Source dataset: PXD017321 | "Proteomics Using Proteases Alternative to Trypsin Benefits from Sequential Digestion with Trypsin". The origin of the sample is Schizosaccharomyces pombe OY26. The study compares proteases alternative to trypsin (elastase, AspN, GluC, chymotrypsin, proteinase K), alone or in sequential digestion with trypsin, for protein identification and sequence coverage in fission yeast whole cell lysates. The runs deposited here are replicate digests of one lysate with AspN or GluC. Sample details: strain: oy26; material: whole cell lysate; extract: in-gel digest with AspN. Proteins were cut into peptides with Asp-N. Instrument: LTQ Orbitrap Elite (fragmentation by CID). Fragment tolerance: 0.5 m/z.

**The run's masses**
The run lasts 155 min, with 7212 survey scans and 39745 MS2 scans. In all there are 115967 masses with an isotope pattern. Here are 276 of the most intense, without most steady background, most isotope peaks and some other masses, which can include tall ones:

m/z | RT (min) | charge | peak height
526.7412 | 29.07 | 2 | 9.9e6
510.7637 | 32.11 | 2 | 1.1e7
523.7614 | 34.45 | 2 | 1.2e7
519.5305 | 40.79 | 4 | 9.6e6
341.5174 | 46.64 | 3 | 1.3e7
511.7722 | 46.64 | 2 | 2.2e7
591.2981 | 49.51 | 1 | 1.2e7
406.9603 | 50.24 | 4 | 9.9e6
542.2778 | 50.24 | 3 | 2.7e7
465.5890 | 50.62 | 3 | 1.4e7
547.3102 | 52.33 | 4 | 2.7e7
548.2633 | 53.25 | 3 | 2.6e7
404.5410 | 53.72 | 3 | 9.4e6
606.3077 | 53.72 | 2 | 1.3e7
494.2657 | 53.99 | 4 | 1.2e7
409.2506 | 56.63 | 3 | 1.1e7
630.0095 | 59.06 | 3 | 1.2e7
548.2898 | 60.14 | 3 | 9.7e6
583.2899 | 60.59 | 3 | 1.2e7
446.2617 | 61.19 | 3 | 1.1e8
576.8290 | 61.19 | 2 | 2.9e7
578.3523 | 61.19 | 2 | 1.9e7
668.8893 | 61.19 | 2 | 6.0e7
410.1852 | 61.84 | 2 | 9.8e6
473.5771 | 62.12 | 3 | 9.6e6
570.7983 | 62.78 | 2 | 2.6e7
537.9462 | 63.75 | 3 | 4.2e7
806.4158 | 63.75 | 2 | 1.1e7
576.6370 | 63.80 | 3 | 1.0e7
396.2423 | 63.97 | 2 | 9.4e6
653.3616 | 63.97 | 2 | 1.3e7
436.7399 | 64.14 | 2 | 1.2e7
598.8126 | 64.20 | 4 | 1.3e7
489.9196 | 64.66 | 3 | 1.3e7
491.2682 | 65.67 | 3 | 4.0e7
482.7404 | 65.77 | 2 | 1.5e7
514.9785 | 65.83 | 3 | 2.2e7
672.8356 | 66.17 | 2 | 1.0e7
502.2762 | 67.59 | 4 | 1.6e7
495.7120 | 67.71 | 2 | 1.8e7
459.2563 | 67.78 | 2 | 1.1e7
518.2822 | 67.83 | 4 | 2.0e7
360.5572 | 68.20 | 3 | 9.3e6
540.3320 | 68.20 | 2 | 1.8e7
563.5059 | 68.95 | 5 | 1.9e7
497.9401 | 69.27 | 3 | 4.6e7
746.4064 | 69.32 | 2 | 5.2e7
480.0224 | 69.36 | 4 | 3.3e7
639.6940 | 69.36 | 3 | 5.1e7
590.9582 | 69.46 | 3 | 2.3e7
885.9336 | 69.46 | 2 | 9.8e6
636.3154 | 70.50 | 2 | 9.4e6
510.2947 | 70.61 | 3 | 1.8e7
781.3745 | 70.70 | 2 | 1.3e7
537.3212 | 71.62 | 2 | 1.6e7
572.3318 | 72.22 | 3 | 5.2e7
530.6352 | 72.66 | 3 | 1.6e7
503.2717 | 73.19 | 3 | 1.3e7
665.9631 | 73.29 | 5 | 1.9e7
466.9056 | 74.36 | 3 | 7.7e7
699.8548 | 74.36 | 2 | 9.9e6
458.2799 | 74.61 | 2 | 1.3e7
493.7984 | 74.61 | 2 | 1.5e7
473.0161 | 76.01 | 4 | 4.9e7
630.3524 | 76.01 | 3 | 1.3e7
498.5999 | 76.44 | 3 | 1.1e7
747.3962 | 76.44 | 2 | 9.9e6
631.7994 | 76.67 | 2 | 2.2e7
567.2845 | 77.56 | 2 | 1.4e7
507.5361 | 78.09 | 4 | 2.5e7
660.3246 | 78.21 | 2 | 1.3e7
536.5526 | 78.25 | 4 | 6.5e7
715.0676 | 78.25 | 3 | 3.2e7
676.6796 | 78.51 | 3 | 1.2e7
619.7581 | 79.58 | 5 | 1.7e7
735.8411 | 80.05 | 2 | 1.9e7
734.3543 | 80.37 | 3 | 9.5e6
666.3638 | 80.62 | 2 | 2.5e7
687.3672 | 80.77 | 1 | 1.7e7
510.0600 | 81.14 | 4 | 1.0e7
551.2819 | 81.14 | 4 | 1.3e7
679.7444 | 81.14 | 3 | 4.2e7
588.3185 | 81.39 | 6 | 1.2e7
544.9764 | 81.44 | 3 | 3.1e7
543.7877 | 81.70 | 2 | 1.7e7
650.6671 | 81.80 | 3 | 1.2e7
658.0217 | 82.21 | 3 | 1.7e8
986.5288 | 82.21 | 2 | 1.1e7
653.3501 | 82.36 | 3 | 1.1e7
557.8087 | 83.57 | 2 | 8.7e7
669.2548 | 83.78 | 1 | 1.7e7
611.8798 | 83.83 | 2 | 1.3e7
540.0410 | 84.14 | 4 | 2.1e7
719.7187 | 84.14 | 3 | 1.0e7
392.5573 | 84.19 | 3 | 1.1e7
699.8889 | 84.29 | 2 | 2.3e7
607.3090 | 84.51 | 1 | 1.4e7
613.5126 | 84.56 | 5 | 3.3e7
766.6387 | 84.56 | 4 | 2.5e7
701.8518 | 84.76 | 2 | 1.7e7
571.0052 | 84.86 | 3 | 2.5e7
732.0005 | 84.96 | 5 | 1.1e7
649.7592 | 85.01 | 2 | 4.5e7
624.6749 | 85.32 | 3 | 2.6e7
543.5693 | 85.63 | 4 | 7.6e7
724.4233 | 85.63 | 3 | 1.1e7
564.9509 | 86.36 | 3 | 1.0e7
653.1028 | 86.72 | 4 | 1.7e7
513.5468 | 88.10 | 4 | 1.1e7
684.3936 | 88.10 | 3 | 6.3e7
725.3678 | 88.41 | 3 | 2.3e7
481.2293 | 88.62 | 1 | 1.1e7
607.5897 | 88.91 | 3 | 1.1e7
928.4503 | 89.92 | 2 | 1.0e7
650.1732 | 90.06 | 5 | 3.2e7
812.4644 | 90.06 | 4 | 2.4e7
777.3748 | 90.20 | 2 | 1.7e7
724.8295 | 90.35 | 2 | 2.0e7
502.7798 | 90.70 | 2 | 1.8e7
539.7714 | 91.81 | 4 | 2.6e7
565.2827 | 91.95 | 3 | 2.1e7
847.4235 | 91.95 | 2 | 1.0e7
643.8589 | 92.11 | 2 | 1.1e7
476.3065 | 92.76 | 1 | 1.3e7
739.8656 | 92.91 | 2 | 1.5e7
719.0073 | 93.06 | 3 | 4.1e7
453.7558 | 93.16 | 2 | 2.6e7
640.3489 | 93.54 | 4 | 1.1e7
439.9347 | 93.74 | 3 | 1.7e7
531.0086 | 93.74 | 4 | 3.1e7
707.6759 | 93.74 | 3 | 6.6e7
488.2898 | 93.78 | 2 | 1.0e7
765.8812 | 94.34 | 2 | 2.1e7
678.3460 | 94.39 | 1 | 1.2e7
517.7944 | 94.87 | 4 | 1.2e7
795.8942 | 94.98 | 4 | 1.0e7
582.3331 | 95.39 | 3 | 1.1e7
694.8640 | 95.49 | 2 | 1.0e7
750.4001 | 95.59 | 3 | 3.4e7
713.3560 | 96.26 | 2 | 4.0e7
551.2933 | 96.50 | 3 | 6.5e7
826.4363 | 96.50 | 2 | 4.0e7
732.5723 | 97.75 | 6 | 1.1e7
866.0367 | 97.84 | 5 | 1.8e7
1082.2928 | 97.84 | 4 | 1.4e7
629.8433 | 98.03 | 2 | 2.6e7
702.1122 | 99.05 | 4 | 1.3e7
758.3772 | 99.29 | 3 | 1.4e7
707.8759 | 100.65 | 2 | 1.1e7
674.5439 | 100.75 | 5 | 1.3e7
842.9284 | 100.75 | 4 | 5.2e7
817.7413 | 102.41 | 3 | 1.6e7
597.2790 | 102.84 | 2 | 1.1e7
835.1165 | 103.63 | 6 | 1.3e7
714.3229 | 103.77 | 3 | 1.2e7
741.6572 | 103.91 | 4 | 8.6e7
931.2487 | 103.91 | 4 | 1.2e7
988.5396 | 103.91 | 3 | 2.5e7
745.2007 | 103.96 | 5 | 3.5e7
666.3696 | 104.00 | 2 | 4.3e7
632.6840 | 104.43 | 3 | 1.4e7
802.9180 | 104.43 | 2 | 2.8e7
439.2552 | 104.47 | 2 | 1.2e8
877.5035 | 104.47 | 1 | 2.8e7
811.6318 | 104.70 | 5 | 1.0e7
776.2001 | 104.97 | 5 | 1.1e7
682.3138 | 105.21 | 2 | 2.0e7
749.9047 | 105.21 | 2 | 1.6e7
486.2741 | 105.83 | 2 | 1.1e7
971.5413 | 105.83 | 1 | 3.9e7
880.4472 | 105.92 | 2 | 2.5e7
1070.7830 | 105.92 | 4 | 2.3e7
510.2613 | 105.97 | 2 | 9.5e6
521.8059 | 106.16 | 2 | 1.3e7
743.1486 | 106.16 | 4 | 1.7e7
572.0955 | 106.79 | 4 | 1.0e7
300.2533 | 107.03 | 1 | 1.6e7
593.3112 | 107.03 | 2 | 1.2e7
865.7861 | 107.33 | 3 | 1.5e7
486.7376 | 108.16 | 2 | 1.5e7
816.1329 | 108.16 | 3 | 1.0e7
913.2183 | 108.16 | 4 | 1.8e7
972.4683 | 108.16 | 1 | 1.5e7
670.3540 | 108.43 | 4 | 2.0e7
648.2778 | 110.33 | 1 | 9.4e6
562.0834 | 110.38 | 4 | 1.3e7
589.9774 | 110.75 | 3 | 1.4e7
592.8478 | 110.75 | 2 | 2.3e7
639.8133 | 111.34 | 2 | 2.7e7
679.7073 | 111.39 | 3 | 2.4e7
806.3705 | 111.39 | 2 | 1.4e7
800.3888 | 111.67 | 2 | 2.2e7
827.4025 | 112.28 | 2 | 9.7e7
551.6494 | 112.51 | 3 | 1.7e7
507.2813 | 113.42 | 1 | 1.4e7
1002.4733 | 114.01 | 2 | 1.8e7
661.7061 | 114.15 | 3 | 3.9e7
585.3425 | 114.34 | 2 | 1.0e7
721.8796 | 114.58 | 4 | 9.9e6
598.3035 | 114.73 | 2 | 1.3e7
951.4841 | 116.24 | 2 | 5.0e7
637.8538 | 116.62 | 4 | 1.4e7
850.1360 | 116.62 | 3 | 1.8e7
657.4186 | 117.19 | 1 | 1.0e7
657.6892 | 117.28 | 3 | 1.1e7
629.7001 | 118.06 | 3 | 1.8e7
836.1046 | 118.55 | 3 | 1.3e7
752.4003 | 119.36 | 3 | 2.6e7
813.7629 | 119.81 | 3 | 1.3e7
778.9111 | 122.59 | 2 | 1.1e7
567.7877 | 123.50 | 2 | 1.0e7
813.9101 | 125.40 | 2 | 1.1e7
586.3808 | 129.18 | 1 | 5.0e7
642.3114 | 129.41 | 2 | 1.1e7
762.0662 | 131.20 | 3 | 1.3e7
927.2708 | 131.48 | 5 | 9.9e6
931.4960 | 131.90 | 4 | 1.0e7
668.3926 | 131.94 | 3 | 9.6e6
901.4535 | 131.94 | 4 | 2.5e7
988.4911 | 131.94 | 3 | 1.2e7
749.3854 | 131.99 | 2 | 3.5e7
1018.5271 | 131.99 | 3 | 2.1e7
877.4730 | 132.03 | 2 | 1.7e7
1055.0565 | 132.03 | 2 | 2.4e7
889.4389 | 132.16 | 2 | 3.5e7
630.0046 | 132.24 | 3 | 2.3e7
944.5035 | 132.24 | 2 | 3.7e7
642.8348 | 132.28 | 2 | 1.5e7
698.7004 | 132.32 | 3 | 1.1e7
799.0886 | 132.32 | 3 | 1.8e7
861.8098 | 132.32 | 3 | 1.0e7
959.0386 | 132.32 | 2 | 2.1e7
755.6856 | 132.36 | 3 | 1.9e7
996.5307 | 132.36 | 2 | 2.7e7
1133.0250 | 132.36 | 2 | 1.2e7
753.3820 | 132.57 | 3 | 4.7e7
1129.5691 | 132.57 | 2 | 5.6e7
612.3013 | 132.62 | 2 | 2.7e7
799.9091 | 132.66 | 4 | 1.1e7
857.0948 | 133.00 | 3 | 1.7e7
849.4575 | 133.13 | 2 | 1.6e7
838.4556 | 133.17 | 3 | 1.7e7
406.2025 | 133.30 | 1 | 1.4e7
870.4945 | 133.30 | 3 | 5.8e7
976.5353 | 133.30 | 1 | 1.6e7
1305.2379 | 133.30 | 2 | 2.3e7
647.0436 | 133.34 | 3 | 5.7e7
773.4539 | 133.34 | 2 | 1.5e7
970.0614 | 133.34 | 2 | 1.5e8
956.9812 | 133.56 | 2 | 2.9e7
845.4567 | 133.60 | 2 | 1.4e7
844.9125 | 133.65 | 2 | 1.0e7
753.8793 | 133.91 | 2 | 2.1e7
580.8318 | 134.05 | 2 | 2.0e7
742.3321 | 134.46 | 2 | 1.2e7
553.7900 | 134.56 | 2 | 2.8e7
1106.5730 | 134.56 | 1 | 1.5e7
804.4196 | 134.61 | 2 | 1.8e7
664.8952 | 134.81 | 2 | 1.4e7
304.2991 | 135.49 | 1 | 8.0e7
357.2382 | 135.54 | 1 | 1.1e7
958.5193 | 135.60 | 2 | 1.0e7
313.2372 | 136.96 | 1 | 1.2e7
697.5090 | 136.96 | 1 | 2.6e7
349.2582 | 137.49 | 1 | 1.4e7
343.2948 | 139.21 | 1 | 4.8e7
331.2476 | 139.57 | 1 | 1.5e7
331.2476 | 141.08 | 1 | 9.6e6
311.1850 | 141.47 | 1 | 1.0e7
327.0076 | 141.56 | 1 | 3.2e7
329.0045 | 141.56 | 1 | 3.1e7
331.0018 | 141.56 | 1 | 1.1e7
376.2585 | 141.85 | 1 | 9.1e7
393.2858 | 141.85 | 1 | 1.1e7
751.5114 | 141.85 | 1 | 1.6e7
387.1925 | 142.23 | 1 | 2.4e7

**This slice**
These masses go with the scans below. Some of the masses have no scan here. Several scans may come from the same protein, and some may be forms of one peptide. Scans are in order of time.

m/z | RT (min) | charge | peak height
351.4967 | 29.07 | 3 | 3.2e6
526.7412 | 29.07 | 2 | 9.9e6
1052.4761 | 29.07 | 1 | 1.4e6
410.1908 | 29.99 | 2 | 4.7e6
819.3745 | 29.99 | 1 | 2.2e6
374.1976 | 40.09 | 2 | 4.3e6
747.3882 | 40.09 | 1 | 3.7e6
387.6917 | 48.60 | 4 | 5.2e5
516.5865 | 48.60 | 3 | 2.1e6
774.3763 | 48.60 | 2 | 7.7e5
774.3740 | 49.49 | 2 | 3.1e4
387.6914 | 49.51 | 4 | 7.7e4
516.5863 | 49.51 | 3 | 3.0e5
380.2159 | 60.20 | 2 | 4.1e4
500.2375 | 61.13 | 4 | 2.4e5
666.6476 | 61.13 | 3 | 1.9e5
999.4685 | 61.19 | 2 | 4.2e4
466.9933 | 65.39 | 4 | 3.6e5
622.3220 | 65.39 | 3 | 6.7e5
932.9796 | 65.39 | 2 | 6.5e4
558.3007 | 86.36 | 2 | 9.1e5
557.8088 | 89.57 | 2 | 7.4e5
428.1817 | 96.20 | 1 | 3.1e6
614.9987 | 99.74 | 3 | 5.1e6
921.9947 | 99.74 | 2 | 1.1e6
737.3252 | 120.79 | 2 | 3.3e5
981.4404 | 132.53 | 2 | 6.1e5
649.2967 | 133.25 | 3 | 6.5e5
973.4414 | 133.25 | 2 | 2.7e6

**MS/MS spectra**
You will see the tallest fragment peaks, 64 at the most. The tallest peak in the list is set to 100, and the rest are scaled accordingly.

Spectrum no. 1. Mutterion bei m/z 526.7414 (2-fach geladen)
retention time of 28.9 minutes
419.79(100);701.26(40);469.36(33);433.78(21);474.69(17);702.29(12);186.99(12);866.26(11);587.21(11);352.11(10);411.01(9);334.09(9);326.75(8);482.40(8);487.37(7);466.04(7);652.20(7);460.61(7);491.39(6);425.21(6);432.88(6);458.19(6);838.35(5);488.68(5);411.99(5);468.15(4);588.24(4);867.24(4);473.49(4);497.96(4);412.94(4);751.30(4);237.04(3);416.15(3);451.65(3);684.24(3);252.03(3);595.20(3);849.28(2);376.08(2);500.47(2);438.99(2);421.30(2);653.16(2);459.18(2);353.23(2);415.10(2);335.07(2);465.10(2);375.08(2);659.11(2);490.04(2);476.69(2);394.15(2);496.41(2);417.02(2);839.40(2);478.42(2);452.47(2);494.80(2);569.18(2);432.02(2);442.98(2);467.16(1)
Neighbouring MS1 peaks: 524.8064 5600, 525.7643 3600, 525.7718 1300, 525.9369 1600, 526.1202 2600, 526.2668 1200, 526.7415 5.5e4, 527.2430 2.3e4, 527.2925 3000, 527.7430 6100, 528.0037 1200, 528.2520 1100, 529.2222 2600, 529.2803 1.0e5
Fragment assignments:
186.99,y2 or a2
334.09,b3-H2O
352.11,b3
353.23,b3+i
419.79,y7²⁺
433.78,b7²⁺
458.19,y4
459.18,y4+i
469.36,y8²⁺
569.18,y5-H2O
587.21,y5
588.24,y5+i
595.20,b5
684.24,y6-NH3
701.26,y6
702.29,y6+i
751.30,b6
849.28,b7-NH3
866.26,b7
867.24,b7+i
Best candidate: DVHNERDPA
Estimated confidence: very strong, 99%
From: Glyceraldehyde-3-phosphate dehydrogenase 1 (tdh1, P78958) (or a close relative)

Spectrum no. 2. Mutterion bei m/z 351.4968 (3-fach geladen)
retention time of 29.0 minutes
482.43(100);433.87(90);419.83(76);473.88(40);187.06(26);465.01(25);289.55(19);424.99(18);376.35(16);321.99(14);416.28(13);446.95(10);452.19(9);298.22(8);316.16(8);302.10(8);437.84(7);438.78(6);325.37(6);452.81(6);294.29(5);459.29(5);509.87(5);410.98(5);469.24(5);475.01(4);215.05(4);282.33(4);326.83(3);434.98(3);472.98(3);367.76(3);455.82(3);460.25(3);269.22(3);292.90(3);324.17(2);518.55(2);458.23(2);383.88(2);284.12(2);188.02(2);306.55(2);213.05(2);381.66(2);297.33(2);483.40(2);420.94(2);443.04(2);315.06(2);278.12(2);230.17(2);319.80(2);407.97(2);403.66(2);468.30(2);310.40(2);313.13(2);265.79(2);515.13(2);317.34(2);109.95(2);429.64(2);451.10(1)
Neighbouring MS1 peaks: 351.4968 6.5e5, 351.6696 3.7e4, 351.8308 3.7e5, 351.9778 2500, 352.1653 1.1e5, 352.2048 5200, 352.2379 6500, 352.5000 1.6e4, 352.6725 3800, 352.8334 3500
Same neutral mass as scan 1, at another charge and at about the same time. The peaks in common include that scan's b7²⁺, y4 and y7²⁺.
Fragment assignments:
187.06,y2
215.05,b2
298.22,b5²⁺
302.10,y3
321.99,b8³⁺
324.17,a3
376.35,b6²⁺
419.83,y7²⁺
433.87,b7²⁺
458.23,y4
482.43,b8²⁺
Best candidate: DVHNERDPA
Estimated confidence: very strong, 99%
From: Glyceraldehyde-3-phosphate dehydrogenase 1 (tdh1, P78958) (or a close relative)

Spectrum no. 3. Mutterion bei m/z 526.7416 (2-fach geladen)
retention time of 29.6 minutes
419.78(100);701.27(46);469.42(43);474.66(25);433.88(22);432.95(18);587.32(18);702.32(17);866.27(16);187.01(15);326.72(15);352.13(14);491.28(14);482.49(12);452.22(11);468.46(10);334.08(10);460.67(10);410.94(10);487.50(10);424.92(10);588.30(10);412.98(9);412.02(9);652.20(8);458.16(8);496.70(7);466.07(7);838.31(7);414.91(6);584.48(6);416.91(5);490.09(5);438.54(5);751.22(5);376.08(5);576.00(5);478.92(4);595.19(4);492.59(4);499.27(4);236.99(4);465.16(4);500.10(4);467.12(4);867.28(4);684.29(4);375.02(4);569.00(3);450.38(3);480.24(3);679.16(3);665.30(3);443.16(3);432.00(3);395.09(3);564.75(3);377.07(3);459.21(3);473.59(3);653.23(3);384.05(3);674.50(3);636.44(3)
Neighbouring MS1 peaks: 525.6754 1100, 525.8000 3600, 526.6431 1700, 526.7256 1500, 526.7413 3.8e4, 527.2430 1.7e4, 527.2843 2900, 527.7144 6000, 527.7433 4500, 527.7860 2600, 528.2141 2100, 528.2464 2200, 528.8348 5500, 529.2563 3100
The same neutral mass as scan 2, in a different charge state. Shared peaks include that scan's b7²⁺, y4 and y7²⁺.
Fragment assignments:
187.01,y2 or a2
334.08,b3-H2O
352.13,b3
419.78,y7²⁺
433.88,b7²⁺
458.16,y4
459.21,y4+i
466.07,b4
469.42,y8²⁺
587.32,y5
595.19,b5
684.29,y6-NH3
701.27,y6
702.32,y6+i
751.22,b6
866.27,b7
867.28,b7+i
Best candidate: DVHNERDPA
Estimated confidence: very strong, 99%
From: Glyceraldehyde-3-phosphate dehydrogenase 1 (tdh1, P78958) (or a close relative)

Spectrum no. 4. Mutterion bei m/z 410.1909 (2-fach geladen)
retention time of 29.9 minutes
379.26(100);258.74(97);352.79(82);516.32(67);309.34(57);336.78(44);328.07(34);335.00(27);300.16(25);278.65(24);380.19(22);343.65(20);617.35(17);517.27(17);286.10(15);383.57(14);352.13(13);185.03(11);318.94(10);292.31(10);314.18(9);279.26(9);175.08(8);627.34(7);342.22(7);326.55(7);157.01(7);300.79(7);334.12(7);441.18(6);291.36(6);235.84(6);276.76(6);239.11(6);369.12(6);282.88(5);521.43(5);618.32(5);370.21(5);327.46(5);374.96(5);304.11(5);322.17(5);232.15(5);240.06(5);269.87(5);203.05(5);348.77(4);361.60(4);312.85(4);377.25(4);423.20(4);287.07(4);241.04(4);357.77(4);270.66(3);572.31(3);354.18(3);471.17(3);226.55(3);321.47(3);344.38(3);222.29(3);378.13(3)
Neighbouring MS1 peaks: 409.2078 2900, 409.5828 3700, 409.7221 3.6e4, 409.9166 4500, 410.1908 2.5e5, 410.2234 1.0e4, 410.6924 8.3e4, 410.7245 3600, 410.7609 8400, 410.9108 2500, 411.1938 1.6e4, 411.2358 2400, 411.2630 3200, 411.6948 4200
Fragment assignments:
175.08,a2
185.03,b2-H2O
203.05,b2
258.74,y4²⁺
286.10,b3-H2O
304.11,b3
309.34,y5²⁺
322.17,y2
352.79,y6²⁺
379.26,y3
380.19,y3+i
423.20,b4-H2O
441.18,b4
516.32,y4
517.27,y4+i
617.35,y5
618.32,y5+i
Best candidate: DSTHGRF
Estimated confidence: very strong, 99%
From: Glyceraldehyde-3-phosphate dehydrogenase 1 (tdh1, P78958) (or a close relative)

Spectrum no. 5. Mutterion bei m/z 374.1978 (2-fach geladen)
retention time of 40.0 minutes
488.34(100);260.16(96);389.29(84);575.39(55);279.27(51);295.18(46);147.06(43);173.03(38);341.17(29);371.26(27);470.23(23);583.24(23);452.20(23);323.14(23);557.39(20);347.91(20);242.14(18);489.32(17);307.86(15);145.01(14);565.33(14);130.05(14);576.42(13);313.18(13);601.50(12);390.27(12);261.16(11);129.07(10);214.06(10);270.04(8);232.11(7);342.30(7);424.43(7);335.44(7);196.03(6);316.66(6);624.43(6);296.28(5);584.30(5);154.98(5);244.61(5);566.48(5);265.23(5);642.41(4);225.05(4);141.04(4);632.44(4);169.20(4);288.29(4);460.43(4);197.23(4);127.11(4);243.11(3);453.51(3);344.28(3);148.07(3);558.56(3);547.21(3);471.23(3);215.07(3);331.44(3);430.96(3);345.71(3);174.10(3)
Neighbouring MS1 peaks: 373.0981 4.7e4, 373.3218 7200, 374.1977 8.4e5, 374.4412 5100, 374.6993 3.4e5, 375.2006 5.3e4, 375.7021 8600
Fragment assignments:
129.07,y1-H2O
130.05,y1-NH3
145.01,a2
147.06,y1
173.03,b2
232.11,a3
242.14,b3-H2O or y2-H2O
260.16,b3 or y2
341.17,b4-H2O
371.26,y3-H2O
389.29,y3
390.27,y3+i
470.23,b5-H2O
488.34,y4
489.32,y4+i
557.39,y5-H2O
558.56,y5-H2O+i
575.39,y5
576.42,y5+i
583.24,b6-H2O
584.30,b6-H2O+i
601.50,b6
632.44,y6
Best candidate: DGSVEIK
Estimated confidence: very strong, 99%
From: Glyceraldehyde-3-phosphate dehydrogenase 1 (tdh1, P78958)

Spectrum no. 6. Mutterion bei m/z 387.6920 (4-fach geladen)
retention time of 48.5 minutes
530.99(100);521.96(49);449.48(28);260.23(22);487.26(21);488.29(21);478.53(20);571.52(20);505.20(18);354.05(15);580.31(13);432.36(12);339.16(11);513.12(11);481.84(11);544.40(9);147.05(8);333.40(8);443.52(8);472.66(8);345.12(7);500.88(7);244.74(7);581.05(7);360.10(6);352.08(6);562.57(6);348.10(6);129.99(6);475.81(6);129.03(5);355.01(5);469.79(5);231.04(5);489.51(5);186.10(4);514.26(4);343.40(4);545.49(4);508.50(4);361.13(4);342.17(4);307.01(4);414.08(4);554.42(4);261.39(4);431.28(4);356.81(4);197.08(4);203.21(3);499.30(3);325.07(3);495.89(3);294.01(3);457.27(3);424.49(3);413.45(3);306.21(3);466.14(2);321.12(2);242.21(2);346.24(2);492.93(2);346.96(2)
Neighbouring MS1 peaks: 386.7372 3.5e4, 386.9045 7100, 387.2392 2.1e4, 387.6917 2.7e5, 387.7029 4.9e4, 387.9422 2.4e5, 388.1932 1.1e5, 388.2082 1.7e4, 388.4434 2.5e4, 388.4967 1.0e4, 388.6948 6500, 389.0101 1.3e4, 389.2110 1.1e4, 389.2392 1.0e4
Fragment assignments:
147.05,y1
260.23,y2
449.48,y12³⁺ or b8-H2O²⁺
478.53,y13³⁺ or b9-H2O²⁺
487.26,b9²⁺
521.96,b10-H2O²⁺
530.99,b10²⁺
571.52,b11-H2O²⁺
580.31,b11²⁺
Best candidate: DSTHGRFDGSVEIK
Estimated confidence: very strong, 99%
From: Glyceraldehyde-3-phosphate dehydrogenase 1 (tdh1, P78958)

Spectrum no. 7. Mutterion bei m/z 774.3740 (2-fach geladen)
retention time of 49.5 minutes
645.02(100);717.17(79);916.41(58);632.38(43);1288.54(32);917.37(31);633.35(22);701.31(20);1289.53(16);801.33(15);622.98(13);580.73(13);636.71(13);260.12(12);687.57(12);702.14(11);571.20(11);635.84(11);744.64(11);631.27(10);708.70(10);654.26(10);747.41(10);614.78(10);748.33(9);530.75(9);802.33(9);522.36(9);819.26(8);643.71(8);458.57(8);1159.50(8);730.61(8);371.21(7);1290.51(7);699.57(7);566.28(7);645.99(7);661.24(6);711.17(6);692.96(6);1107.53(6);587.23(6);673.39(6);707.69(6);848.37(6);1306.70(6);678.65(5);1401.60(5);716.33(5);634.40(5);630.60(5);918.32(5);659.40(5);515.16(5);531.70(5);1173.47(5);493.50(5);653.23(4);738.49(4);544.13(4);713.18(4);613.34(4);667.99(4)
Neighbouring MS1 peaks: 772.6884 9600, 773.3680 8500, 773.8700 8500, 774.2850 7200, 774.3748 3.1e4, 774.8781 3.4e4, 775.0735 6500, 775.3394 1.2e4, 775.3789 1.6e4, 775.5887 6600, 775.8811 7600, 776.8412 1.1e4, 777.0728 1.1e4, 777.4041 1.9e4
Relative to scan 4, this peptide measures about 728.37 Da heavier. Moved by the same mass, divided by the ion's charge: that scan's y3 to 1107.53 (y10 here), y4²⁺ to 622.98 (y11²⁺ here), y5²⁺ to 673.39 (y12²⁺ here), y6²⁺ to 717.17 (y13²⁺ here).
Fragment assignments:
260.12,y2
371.21,y3-H2O
530.75,b10²⁺
622.98,y11²⁺
632.38,y6
633.35,y6+i
645.02,b12²⁺
654.26,b6
673.39,y12²⁺
701.31,b13²⁺
717.17,y13²⁺
747.41,y7
801.33,b7
802.33,b7+i
916.41,b8
917.37,b8+i
1107.53,y10
1159.50,b11
1288.54,b12
1289.53,b12+i
1401.60,b13
Best candidate: DSTHGRFDGSVEIK
Estimated confidence: very strong, 99%
From: Glyceraldehyde-3-phosphate dehydrogenase 1 (tdh1, P78958)

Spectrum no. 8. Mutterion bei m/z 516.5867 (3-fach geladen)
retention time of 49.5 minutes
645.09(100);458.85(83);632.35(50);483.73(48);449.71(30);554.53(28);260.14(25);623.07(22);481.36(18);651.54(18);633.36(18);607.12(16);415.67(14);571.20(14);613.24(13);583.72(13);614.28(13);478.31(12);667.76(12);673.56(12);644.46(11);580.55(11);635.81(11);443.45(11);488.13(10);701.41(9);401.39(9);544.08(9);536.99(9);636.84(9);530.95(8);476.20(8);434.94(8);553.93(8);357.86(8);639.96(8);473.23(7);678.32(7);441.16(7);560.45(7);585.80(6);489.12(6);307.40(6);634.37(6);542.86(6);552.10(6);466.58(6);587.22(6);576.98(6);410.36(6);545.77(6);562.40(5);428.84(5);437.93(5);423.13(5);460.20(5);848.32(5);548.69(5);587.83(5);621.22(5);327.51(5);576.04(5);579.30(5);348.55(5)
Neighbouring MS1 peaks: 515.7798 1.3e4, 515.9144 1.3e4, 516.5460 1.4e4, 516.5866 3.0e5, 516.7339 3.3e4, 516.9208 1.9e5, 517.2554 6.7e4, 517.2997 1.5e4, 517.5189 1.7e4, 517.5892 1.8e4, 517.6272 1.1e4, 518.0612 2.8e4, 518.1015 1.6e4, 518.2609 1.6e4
The same neutral mass as scan 6, in a different charge state. Recurring here: that scan's b10²⁺, b11²⁺ and y2.
Fragment assignments:
260.14,y2
401.39,b7²⁺
415.67,y11³⁺
423.13,b4-H2O
441.16,b4
449.71,b8-H2O²⁺ or y12³⁺
458.85,b8²⁺
478.31,b9-H2O²⁺ or y13³⁺
488.13,y4
530.95,b10²⁺
554.53,y10²⁺
571.20,b11-H2O²⁺
580.55,b11²⁺
623.07,y11²⁺
632.35,y6
633.36,y6+i
635.81,b12-H2O²⁺
645.09,b12²⁺
673.56,y12²⁺
701.41,b13²⁺
Best candidate: DSTHGRFDGSVEIK
Estimated confidence: very strong, 99%
From: Glyceraldehyde-3-phosphate dehydrogenase 1 (tdh1, P78958)

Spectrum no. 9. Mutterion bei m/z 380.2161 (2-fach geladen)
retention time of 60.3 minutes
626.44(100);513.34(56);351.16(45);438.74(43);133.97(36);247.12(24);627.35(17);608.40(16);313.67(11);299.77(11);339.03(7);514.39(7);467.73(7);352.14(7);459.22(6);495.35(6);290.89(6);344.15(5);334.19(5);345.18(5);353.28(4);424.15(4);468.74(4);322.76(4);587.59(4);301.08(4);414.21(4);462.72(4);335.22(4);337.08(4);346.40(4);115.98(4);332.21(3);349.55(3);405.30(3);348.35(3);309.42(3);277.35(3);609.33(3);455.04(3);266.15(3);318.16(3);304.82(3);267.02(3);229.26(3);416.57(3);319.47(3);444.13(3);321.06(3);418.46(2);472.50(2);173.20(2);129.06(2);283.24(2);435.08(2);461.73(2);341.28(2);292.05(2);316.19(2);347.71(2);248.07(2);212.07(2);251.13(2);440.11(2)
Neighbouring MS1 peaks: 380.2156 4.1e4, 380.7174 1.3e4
Fragment assignments:
133.97,y1
173.20,b2
247.12,y2
283.24,b3-H2O
301.08,b3
313.67,b6²⁺ or y6-H2O²⁺
414.21,b4
459.22,y4
495.35,b5-H2O
513.34,b5
514.39,b5+i
608.40,b6-H2O
626.44,b6
627.35,b6+i
Best candidate: DGKLVID
Estimated confidence: very strong, 99%
From: Glyceraldehyde-3-phosphate dehydrogenase 1 (tdh1, P78958)

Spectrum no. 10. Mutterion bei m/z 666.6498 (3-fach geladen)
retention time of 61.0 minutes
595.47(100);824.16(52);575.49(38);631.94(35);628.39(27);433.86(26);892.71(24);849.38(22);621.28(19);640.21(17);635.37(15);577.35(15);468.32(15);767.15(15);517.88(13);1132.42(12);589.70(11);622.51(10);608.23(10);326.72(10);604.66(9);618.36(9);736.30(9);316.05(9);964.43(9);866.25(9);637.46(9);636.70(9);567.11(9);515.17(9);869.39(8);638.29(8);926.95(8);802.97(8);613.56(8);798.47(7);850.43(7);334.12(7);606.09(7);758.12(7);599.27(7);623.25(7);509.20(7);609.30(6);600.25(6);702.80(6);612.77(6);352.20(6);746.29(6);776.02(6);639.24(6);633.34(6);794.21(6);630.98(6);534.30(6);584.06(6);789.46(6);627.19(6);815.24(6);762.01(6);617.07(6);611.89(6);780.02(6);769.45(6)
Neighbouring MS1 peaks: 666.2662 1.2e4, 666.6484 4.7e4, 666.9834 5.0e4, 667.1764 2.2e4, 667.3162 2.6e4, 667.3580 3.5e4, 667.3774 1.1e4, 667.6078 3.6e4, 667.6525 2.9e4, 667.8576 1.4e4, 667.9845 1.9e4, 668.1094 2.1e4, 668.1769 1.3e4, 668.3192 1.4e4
Relative to scan 3, the neutral mass is about 945.46 Da heavier. Shared peaks include scan 3's b3, b7 and b7²⁺. Moved by the same mass, divided by the ion's charge: scan 3's y7²⁺ to 892.71 (y16²⁺ here).
Fragment assignments:
334.12,b3-H2O
352.20,b3
433.86,b7²⁺
517.88,b9²⁺
575.49,b10²⁺
595.47,y16³⁺
608.23,y6
628.39,y17³⁺
631.94,b11²⁺
736.30,y7
767.15,y14²⁺
824.16,y15²⁺
849.38,y8
850.43,y8+i
866.25,b7
892.71,y16²⁺
964.43,y9
1132.42,y11 or b10-NH3
Best candidate: DVHNERDPADIKWSTSGA
Estimated confidence: very strong, 99%
From: Glyceraldehyde-3-phosphate dehydrogenase 1 (tdh1, P78958)

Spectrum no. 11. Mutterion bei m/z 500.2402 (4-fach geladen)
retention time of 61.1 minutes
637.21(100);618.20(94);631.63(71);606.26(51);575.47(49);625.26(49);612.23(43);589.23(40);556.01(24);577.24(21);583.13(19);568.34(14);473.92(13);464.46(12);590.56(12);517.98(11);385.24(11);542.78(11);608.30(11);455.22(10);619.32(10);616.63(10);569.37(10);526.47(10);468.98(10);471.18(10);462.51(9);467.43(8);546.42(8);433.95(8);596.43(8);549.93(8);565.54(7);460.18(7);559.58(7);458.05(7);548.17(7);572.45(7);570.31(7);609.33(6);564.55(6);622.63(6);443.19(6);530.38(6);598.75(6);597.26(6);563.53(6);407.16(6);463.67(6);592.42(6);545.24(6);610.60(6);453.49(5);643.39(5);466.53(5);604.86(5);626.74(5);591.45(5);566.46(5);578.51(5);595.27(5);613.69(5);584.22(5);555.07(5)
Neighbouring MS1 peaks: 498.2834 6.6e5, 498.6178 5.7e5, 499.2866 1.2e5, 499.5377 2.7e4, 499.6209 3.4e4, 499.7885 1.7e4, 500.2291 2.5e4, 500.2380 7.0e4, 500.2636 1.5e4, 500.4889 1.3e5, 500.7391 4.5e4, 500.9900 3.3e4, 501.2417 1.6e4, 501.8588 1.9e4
The same neutral mass as scan 10, at another charge and at about the same time. The peaks in common include scan 10's b9²⁺, b10²⁺, b11²⁺ and y6.
Fragment assignments:
517.98,b9²⁺
575.47,b10²⁺
577.24,b5-H2O
589.23,b15³⁺
595.27,b5
608.30,y6
618.20,b16³⁺
631.63,b11²⁺
637.21,b17³⁺
Best candidate: DVHNERDPADIKWSTSGA
Estimated confidence: moderate, 80%
Alternative assignments: another sequence or form, very weak, 20%
From: Glyceraldehyde-3-phosphate dehydrogenase 1 (tdh1, P78958), if the peptide is right

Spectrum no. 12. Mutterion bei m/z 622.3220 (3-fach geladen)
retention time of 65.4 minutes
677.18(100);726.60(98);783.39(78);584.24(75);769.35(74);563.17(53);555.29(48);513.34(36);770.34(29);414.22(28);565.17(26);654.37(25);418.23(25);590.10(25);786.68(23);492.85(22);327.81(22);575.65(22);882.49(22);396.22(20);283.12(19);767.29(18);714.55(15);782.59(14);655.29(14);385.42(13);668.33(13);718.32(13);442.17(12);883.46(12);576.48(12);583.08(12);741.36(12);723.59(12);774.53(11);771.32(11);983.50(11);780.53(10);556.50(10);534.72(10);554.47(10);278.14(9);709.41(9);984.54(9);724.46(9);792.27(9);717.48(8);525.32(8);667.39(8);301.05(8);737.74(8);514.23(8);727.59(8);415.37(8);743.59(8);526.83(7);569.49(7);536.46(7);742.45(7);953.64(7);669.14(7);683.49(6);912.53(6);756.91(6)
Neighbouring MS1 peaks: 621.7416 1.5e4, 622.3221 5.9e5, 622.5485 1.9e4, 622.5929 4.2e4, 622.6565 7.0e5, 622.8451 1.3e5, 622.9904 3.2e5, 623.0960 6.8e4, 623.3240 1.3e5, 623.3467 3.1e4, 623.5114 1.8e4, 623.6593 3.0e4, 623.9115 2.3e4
Fragment assignments:
278.14,y4²⁺
283.12,b3-H2O
327.81,y5²⁺
385.42,y6²⁺
396.22,b4-H2O
414.22,b4
415.37,b4+i
418.23,y3
513.34,b5
514.23,b5+i
555.29,y4
563.17,y10²⁺
584.24,y16³⁺
654.37,y5
655.29,y5+i
677.18,y12²⁺
726.60,y13²⁺
741.36,b7
742.45,b7+i
769.35,y6
770.34,y6+i
783.39,y14²⁺
882.49,y7
883.46,y7+i
912.53,b9
953.64,y8
983.50,b10
Best candidate: DGKLVIDGNAIDVHNER
Estimated confidence: very strong, 99%
From: Glyceraldehyde-3-phosphate dehydrogenase 1 (tdh1, P78958)

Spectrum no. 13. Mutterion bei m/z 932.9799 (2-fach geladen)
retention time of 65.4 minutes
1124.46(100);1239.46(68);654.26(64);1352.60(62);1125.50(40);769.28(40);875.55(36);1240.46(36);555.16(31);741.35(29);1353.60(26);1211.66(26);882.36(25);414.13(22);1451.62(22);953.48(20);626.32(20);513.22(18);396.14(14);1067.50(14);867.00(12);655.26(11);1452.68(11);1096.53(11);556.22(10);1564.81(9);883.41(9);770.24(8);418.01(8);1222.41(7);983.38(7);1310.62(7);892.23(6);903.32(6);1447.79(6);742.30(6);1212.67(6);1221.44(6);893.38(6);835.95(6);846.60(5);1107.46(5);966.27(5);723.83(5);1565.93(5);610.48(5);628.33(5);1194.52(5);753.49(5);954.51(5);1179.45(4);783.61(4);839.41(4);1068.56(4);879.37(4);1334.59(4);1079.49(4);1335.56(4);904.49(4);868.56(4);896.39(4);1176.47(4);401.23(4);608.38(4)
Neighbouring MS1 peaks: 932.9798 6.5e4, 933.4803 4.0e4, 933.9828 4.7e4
Same neutral mass as scan 12, at another charge and at about the same time. Shared peaks include scan 12's b7, b10, y3, y4, y5, y6, y7 and y8.
Fragment assignments:
396.14,b4-H2O
414.13,b4
418.01,y3
513.22,b5
555.16,y4
556.22,y4+i
608.38,b6-H2O
626.32,b6
654.26,y5
655.26,y5+i
741.35,b7
742.30,b7+i
769.28,y6
770.24,y6+i
875.55,y16²⁺
882.36,y7
883.41,y7+i
953.48,y8
954.51,y8+i
983.38,b10
1067.50,y9
1079.49,b11-NH3
1096.53,b11
1107.46,y10-NH3
1124.46,y10
1125.50,y10+i
1194.52,b12-NH3
1211.66,b12
1212.67,b12+i
1221.44,y11-H2O
1222.41,y11-NH3
1239.46,y11
1240.46,y11+i
1310.62,b13
1334.59,y12-H2O
1352.60,y12
1353.60,y12+i
1447.79,b14
1451.62,y13
1452.68,y13+i
1564.81,y14
1565.93,y14+i
Best candidate: DGKLVIDGNAIDVHNER
Estimated confidence: very strong, 99%
From: Glyceraldehyde-3-phosphate dehydrogenase 1 (tdh1, P78958)

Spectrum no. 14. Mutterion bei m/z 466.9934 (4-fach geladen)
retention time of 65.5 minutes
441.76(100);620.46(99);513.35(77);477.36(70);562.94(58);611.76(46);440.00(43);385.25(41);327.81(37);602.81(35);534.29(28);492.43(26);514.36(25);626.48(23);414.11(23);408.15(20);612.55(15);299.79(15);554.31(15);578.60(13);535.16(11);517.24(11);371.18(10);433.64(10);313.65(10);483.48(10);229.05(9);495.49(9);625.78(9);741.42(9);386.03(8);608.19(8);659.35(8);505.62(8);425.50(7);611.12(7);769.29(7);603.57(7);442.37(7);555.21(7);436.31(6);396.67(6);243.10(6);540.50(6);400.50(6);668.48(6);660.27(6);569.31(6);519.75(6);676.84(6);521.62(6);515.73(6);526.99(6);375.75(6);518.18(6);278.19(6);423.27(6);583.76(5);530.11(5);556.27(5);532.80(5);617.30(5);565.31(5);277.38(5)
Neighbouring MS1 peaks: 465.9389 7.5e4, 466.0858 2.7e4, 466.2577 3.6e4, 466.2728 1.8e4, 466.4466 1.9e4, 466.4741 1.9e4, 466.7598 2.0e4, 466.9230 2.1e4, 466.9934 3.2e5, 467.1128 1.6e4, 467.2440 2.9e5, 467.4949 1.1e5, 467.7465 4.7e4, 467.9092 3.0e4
The same neutral mass as scan 12, in a different charge state and at about the same time. Shared peaks include scan 12's b5, b7, y5²⁺, y6, y6²⁺, y10²⁺ and y12²⁺.
Fragment assignments:
313.65,b6²⁺
327.81,y5²⁺
371.18,b7²⁺
385.25,y6²⁺
414.11,b4 or y11³⁺
441.76,y7²⁺
477.36,y8²⁺
483.48,b10-H2O²⁺ or b14³⁺
492.43,b10²⁺
513.35,b5
514.36,b5+i
534.29,y9²⁺
562.94,y10²⁺
620.46,y11²⁺
626.48,b6
676.84,y12²⁺
741.42,b7
769.29,y6
Best candidate: DGKLVIDGNAIDVHNER
Estimated confidence: very strong, 99%
From: Glyceraldehyde-3-phosphate dehydrogenase 1 (tdh1, P78958)

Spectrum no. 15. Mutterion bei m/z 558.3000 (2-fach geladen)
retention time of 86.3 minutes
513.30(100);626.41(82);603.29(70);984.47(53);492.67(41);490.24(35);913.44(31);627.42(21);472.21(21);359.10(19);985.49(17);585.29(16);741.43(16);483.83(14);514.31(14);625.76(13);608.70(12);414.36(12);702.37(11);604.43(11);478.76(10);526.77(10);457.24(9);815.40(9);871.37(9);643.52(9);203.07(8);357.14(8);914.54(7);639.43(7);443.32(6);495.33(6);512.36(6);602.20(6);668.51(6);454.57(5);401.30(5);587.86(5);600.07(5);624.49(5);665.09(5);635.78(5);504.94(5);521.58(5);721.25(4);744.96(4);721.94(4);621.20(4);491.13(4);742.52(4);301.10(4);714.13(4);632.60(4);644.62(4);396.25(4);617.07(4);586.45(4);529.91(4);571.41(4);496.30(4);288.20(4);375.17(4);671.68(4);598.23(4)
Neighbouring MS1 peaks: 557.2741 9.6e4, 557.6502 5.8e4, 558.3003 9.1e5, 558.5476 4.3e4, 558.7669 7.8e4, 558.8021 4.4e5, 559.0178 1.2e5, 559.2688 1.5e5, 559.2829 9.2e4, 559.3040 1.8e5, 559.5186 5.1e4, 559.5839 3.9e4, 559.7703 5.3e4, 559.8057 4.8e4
Compared with scan 9, the neutral mass is about 356.17 Da heavier. The peaks in common include that scan's b4, b5 and b6. Moved by the same mass: that scan's y1 to 490.24 (y5 here), y2 to 603.29 (y6 here), y4 to 815.40 (y8 here).
Fragment assignments:
203.07,y2
357.14,y4-H2O
375.17,y4
396.25,b4-H2O
414.36,b4
457.24,b9²⁺
472.21,y5-H2O or y9²⁺
490.24,y5
491.13,y5+i
492.67,b10²⁺
495.33,b5-H2O
513.30,b5
514.31,b5+i
585.29,y6-H2O
586.45,y6-H2O+i
603.29,y6
604.43,y6+i
626.41,b6
627.42,b6+i
702.37,y7
741.43,b7
742.52,b7+i
815.40,y8
913.44,b9
914.54,b9+i
984.47,b10
985.49,b10+i
Best candidate: DGKLVIDGN(+0.98)AI
Estimated confidence: strong, 95%
From: Glyceraldehyde-3-phosphate dehydrogenase 1 (tdh1, P78958)

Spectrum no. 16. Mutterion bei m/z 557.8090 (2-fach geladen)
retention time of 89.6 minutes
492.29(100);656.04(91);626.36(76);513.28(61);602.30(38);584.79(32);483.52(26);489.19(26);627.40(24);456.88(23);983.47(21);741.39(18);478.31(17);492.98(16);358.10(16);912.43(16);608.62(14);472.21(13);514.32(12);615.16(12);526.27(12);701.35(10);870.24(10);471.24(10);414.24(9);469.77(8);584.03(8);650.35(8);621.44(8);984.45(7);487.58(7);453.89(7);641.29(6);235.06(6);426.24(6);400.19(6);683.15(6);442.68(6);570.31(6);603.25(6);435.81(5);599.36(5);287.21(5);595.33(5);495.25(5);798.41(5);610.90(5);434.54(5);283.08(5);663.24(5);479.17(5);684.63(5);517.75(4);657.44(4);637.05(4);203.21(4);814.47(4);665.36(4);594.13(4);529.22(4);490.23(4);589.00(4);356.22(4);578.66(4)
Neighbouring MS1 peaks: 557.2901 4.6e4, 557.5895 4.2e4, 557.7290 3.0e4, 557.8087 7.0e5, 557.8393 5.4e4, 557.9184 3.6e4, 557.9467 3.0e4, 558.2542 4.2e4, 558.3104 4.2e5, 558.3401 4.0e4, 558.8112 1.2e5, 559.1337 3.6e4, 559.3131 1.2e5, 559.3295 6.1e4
Against scan 15, the neutral mass is about 0.98 Da lighter. Shared peaks include scan 15's b4, b5, b6, b7, b9²⁺, b10²⁺ and y2.
Fragment assignments:
203.21,y2
283.08,b3-H2O
356.22,y4-H2O
414.24,b4
456.88,b9²⁺
472.21,y5-NH3
489.19,y5
490.23,y5+i
492.29,b10²⁺
495.25,b5-H2O
513.28,b5
514.32,b5+i
602.30,y6
603.25,y6+i
626.36,b6
627.40,b6+i
701.35,y7
741.39,b7
798.41,b8
814.47,y8
912.43,b9
983.47,b10
984.45,b10+i
Best candidate: DGKLVIDGNAI
Estimated confidence: very strong, 99%
From: Glyceraldehyde-3-phosphate dehydrogenase 1 (tdh1, P78958)

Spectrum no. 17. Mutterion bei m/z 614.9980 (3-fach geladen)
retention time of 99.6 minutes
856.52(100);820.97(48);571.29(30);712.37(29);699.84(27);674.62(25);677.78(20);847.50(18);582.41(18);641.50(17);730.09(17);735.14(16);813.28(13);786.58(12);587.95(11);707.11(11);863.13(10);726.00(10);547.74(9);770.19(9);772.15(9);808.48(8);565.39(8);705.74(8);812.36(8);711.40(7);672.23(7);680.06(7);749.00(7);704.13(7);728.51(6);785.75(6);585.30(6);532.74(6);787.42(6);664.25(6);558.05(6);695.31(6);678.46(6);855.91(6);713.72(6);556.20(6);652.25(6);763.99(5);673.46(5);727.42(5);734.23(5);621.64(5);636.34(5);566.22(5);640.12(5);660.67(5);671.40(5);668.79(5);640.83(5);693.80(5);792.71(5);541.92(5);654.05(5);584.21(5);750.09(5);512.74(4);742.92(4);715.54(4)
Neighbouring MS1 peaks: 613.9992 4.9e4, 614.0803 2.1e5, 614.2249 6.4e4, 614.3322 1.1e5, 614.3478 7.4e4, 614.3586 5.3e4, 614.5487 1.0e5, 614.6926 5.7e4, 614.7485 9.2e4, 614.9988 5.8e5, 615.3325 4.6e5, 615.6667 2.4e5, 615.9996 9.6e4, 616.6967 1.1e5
Fragment assignments:
712.37,b7-NH3
820.97,b16²⁺
856.52,b17²⁺
Best candidate: DGSVEIKDGKLVIDGNAI
Estimated confidence: very strong, 99%
From: Glyceraldehyde-3-phosphate dehydrogenase 1 (tdh1, P78958)

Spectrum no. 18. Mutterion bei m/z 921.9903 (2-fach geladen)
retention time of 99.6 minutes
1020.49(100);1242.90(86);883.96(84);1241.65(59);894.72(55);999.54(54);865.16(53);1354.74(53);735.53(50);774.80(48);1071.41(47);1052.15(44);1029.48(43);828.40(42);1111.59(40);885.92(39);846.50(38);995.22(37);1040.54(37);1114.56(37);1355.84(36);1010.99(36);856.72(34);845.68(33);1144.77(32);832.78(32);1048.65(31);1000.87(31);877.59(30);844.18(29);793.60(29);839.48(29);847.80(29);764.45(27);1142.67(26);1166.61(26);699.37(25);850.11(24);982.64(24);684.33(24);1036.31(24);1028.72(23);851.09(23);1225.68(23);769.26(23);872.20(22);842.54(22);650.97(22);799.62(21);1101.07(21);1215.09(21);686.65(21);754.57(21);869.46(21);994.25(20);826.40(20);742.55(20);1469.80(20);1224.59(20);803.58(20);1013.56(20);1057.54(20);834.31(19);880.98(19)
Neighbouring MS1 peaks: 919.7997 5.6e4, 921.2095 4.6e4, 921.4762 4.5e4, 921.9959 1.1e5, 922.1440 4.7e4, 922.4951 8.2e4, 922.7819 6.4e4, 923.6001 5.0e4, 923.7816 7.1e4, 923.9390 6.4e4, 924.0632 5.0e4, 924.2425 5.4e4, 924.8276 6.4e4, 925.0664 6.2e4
Compared with scan 16, this peptide measures about 728.36 Da heavier. Shifted by that mass: scan 16's b4 to 1142.67 (b11 here), b5 to 1241.65 (b12 here), b6 to 1354.74 (b13 here), b7 to 1469.80 (b14 here).
Fragment assignments:
684.33,y7-NH3
735.53,b14²⁺
826.40,b8-H2O
999.54,y10
1029.48,b10
1114.56,y11
1142.67,b11
1224.59,b12-NH3
1225.68,y12-NH3
1241.65,b12
1354.74,b13
1469.80,b14
Best candidate: DGSVEIKDGKLVIDGNAI
Estimated confidence: very strong, 99%
From: Glyceraldehyde-3-phosphate dehydrogenase 1 (tdh1, P78958)

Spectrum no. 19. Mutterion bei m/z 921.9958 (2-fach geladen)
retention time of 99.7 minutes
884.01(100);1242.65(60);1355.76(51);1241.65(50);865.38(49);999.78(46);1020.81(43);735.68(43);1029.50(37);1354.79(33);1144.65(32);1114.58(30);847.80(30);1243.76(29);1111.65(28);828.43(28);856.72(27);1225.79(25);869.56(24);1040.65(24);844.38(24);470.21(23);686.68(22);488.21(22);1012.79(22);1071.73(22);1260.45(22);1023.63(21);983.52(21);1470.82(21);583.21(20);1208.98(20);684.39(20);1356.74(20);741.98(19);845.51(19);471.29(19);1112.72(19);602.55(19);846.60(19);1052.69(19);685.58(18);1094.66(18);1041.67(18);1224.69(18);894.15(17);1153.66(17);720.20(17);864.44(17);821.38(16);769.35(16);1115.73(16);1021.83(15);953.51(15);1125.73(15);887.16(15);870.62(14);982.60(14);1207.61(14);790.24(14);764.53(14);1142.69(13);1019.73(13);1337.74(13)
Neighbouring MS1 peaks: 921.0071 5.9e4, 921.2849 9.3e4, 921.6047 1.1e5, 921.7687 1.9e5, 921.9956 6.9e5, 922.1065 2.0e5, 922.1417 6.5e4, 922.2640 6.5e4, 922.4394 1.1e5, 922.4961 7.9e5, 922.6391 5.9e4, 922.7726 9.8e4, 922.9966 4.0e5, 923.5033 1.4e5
The same precursor as scan 18 and at about the same time. Recurring here: scan 18's b10, b11, b12, b13, b14²⁺ and y11.
Fragment assignments:
470.21,b5-H2O
488.21,b5
583.21,b6-H2O
735.68,b14²⁺
844.38,b8
864.44,y17²⁺
1029.50,b10
1114.58,y11
1115.73,y11+i
1142.69,b11
1224.69,y12-H2O or b12-NH3
1241.65,b12
1242.65,y12
1243.76,y12+i
1337.74,b13-NH3 or y13-H2O
1354.79,b13
1355.76,y13
1356.74,y13+i
Best candidate: DGSVEIKDGKLVIDGNAI
Estimated confidence: very strong, 99%
From: Glyceraldehyde-3-phosphate dehydrogenase 1 (tdh1, P78958)

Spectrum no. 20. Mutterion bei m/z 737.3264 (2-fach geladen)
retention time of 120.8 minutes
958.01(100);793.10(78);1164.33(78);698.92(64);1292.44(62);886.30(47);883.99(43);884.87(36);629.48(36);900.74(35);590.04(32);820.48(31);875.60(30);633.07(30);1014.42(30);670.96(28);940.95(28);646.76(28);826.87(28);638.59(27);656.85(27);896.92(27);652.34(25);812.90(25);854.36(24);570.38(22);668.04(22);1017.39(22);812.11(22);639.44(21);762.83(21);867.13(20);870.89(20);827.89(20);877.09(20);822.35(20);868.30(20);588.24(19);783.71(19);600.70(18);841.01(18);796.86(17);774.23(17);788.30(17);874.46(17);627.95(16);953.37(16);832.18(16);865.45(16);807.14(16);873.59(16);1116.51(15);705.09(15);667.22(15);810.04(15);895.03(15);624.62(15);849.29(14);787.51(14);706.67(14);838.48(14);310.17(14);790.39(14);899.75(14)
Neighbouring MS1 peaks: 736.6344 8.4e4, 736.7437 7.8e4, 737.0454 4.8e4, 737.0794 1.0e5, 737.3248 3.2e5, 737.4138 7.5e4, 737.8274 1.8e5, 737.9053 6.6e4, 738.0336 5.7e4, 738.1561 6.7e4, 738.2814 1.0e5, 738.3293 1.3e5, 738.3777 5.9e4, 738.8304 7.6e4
Fragment assignments:
310.17,y2
588.24,y4
652.34,b5
705.09,b6-H2O
822.35,y6
886.30,b7
953.37,y7
1017.39,b8
1116.51,y8
1164.33,b9
1292.44,b10
Best candidate: DLEYMAYMFKY
Estimated confidence: very strong, 99%
From: Glyceraldehyde-3-phosphate dehydrogenase 1 (tdh1, P78958)

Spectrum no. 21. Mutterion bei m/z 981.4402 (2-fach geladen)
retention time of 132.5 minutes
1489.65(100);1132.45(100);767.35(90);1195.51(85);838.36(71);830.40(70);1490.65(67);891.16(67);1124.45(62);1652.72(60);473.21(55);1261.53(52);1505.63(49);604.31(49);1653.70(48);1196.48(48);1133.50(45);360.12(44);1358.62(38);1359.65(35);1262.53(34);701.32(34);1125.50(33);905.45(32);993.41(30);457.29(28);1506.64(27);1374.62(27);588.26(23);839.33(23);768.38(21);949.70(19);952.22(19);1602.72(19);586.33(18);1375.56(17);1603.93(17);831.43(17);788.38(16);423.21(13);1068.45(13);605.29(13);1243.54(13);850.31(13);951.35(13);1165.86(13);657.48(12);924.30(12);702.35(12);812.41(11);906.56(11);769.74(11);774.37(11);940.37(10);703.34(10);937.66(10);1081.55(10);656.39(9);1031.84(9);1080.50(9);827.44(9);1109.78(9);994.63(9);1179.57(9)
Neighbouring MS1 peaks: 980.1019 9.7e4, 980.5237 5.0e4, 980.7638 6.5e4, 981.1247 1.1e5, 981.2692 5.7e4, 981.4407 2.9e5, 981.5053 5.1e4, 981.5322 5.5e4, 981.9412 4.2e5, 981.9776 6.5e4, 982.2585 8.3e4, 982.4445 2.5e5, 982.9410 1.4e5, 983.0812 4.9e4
Fragment assignments:
360.12,b3
457.29,y3
473.21,b4
586.33,y4-H2O
588.26,b5
604.31,y4
605.29,y4+i
701.32,b6
702.35,b6+i
767.35,y5
768.38,y5+i
812.41,b7-H2O
830.40,b7
831.43,b7+i
838.36,y6
839.33,y6+i
891.16,b14²⁺
993.41,b8
1124.45,b9
1125.50,b9+i
1132.45,y8
1133.50,y8+i
1195.51,b10
1196.48,b10+i
1243.54,y9-H2O
1261.53,y9
1262.53,y9+i
1358.62,b11
1359.65,b11+i
1374.62,y10
1375.56,y10+i
1489.65,y11
1490.65,y11+i
1505.63,b12
1506.64,b12+i
1602.72,y12
1652.72,b13
1653.70,b13+i
Best candidate: DPFIDLEYMAYM(+15.99)FKY
Estimated confidence: very strong, 99%
From: Glyceraldehyde-3-phosphate dehydrogenase 1 (tdh1, P78958)

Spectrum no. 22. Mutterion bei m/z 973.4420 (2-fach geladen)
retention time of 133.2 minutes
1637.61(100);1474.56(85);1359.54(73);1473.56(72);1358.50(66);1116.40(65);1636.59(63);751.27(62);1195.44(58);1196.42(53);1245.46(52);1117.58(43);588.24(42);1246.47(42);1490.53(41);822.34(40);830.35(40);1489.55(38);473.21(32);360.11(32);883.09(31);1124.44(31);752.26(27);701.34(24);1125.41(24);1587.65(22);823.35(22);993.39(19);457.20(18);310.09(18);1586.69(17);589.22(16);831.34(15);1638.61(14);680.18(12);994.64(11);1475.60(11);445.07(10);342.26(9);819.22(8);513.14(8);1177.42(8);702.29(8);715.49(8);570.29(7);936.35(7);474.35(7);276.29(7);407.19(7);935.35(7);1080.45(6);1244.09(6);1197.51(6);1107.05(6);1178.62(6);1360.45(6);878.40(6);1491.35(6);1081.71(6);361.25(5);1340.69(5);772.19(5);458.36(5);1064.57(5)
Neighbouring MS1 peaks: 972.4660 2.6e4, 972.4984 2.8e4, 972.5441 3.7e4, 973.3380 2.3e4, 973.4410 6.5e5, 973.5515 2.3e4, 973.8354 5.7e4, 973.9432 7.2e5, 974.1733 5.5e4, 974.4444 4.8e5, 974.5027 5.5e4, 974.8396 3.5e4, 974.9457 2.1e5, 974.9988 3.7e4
Against scan 21, this peptide measures about 16.00 Da lighter. Recurring here: scan 21's b3, b4, b6, b7, b8, b9, b10 and y3. Moved by the same mass, divided by the ion's charge: scan 21's b12 to 1489.55, b13 to 1636.59, b14²⁺ to 883.09, y5 to 751.27, y6 to 822.34.
Fragment assignments:
310.09,y2
360.11,b3
361.25,b3+i
445.07,a4
457.20,y3
458.36,y3+i
473.21,b4
474.35,b4+i
588.24,y4 or b5
680.18,y10²⁺
701.34,b6
702.29,b6+i
751.27,y5
752.26,y5+i
822.34,y6
823.35,y6+i
830.35,b7
831.34,b7+i
883.09,b14²⁺
935.35,y7-H2O
936.35,y7-NH3
993.39,b8
1116.40,y8
1117.58,y8+i
1124.44,b9
1125.41,b9+i
1177.42,b10-H2O
1195.44,b10
1196.42,b10+i
1245.46,y9
1246.47,y9+i
1358.50,y10
1473.56,y11
1489.55,b12
1490.53,b12+i
1586.69,y12
1636.59,b13
Best candidate: DPFIDLEYMAYMFKY
Estimated confidence: very strong, 99%
From: Glyceraldehyde-3-phosphate dehydrogenase 1 (tdh1, P78958)

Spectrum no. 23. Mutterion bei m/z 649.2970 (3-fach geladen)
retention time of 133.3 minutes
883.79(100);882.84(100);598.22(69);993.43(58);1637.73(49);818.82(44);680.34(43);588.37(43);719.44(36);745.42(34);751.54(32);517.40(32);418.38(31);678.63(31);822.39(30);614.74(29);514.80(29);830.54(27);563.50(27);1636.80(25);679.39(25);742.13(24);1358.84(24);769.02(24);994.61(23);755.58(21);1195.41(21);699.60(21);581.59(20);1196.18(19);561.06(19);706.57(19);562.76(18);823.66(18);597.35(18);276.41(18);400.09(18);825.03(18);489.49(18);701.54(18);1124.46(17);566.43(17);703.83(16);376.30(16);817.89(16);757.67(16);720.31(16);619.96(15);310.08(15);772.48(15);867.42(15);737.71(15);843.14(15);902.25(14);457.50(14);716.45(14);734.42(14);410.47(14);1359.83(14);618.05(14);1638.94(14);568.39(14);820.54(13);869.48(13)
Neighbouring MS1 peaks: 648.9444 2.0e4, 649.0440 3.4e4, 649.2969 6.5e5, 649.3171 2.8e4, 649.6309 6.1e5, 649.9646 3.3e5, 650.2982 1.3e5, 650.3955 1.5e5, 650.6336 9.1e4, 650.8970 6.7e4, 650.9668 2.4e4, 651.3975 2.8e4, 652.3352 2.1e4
The same neutral mass as scan 22, in a different charge state and at about the same time. Shared peaks include that scan's b8, b9, b13, b14²⁺, y2, y3, y5 and y6.
Fragment assignments:
310.08,y2
376.30,y5²⁺
457.50,y3
562.76,b9²⁺
588.37,y4 or b5
598.22,b10²⁺
701.54,b6
734.42,y5-NH3
737.71,y11²⁺
745.42,b12²⁺
751.54,y5
818.82,b13²⁺
822.39,y6
830.54,b7
867.42,y13²⁺
882.84,b14²⁺
993.43,b8
994.61,b8+i
1124.46,b9
1358.84,y10 or b11
1636.80,b13
Best candidate: DPFIDLEYMAYMFKY
Estimated confidence: very strong, 99%
From: Glyceraldehyde-3-phosphate dehydrogenase 1 (tdh1, P78958)

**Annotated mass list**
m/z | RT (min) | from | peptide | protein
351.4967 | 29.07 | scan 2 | DVHNERDPA | tdh1 (or a close relative)
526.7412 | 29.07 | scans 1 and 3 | DVHNERDPA | tdh1 (or a close relative)
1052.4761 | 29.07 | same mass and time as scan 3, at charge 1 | DVHNERDPA | tdh1 (or a close relative)
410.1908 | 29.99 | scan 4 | DSTHGRF | tdh1 (or a close relative)
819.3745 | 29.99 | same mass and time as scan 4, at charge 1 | DSTHGRF | tdh1 (or a close relative)
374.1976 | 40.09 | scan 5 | DGSVEIK | tdh1
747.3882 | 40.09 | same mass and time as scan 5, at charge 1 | DGSVEIK | tdh1
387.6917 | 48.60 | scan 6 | DSTHGRFDGSVEIK | tdh1
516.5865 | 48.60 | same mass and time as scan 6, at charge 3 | DSTHGRFDGSVEIK | tdh1
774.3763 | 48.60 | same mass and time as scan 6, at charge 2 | DSTHGRFDGSVEIK | tdh1
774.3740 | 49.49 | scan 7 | DSTHGRFDGSVEIK | tdh1
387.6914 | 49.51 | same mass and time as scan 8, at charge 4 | DSTHGRFDGSVEIK | tdh1
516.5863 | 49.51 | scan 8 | DSTHGRFDGSVEIK | tdh1
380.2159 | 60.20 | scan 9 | DGKLVID | tdh1
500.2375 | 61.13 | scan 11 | DVHNERDPADIKWSTSGA (uncertain) | tdh1, if the peptide is right
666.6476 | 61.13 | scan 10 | DVHNERDPADIKWSTSGA | tdh1
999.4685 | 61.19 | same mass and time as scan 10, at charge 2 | DVHNERDPADIKWSTSGA | tdh1
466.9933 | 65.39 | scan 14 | DGKLVIDGNAIDVHNER | tdh1
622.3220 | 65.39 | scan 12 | DGKLVIDGNAIDVHNER | tdh1
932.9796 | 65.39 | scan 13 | DGKLVIDGNAIDVHNER | tdh1
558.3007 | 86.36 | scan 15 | DGKLVIDGN(+0.98)AI | tdh1
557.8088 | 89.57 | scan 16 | DGKLVIDGNAI | tdh1
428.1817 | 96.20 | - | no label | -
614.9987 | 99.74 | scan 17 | DGSVEIKDGKLVIDGNAI | tdh1
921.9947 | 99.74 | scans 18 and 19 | DGSVEIKDGKLVIDGNAI | tdh1
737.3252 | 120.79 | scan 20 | DLEYMAYMFKY | tdh1
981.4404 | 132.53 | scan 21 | DPFIDLEYMAYM(+15.99)FKY | tdh1
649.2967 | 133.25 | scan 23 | DPFIDLEYMAYMFKY | tdh1
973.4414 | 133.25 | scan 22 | DPFIDLEYMAYMFKY | tdh1

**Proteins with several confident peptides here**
- Scans 1, 2, 3, 4, 5, 6, 7, 8, 9, 10, 12, 13, 14, 15, 16, 17, 18, 19, 20, 21, 22 and 23: 11 peptides of Glyceraldehyde-3-phosphate dehydrogenase 1 (tdh1, P78958). These scans cover residues 35-92 of its 336 residues. 2 of the peptides could also come from a close relative. Scan 11 may belong here too.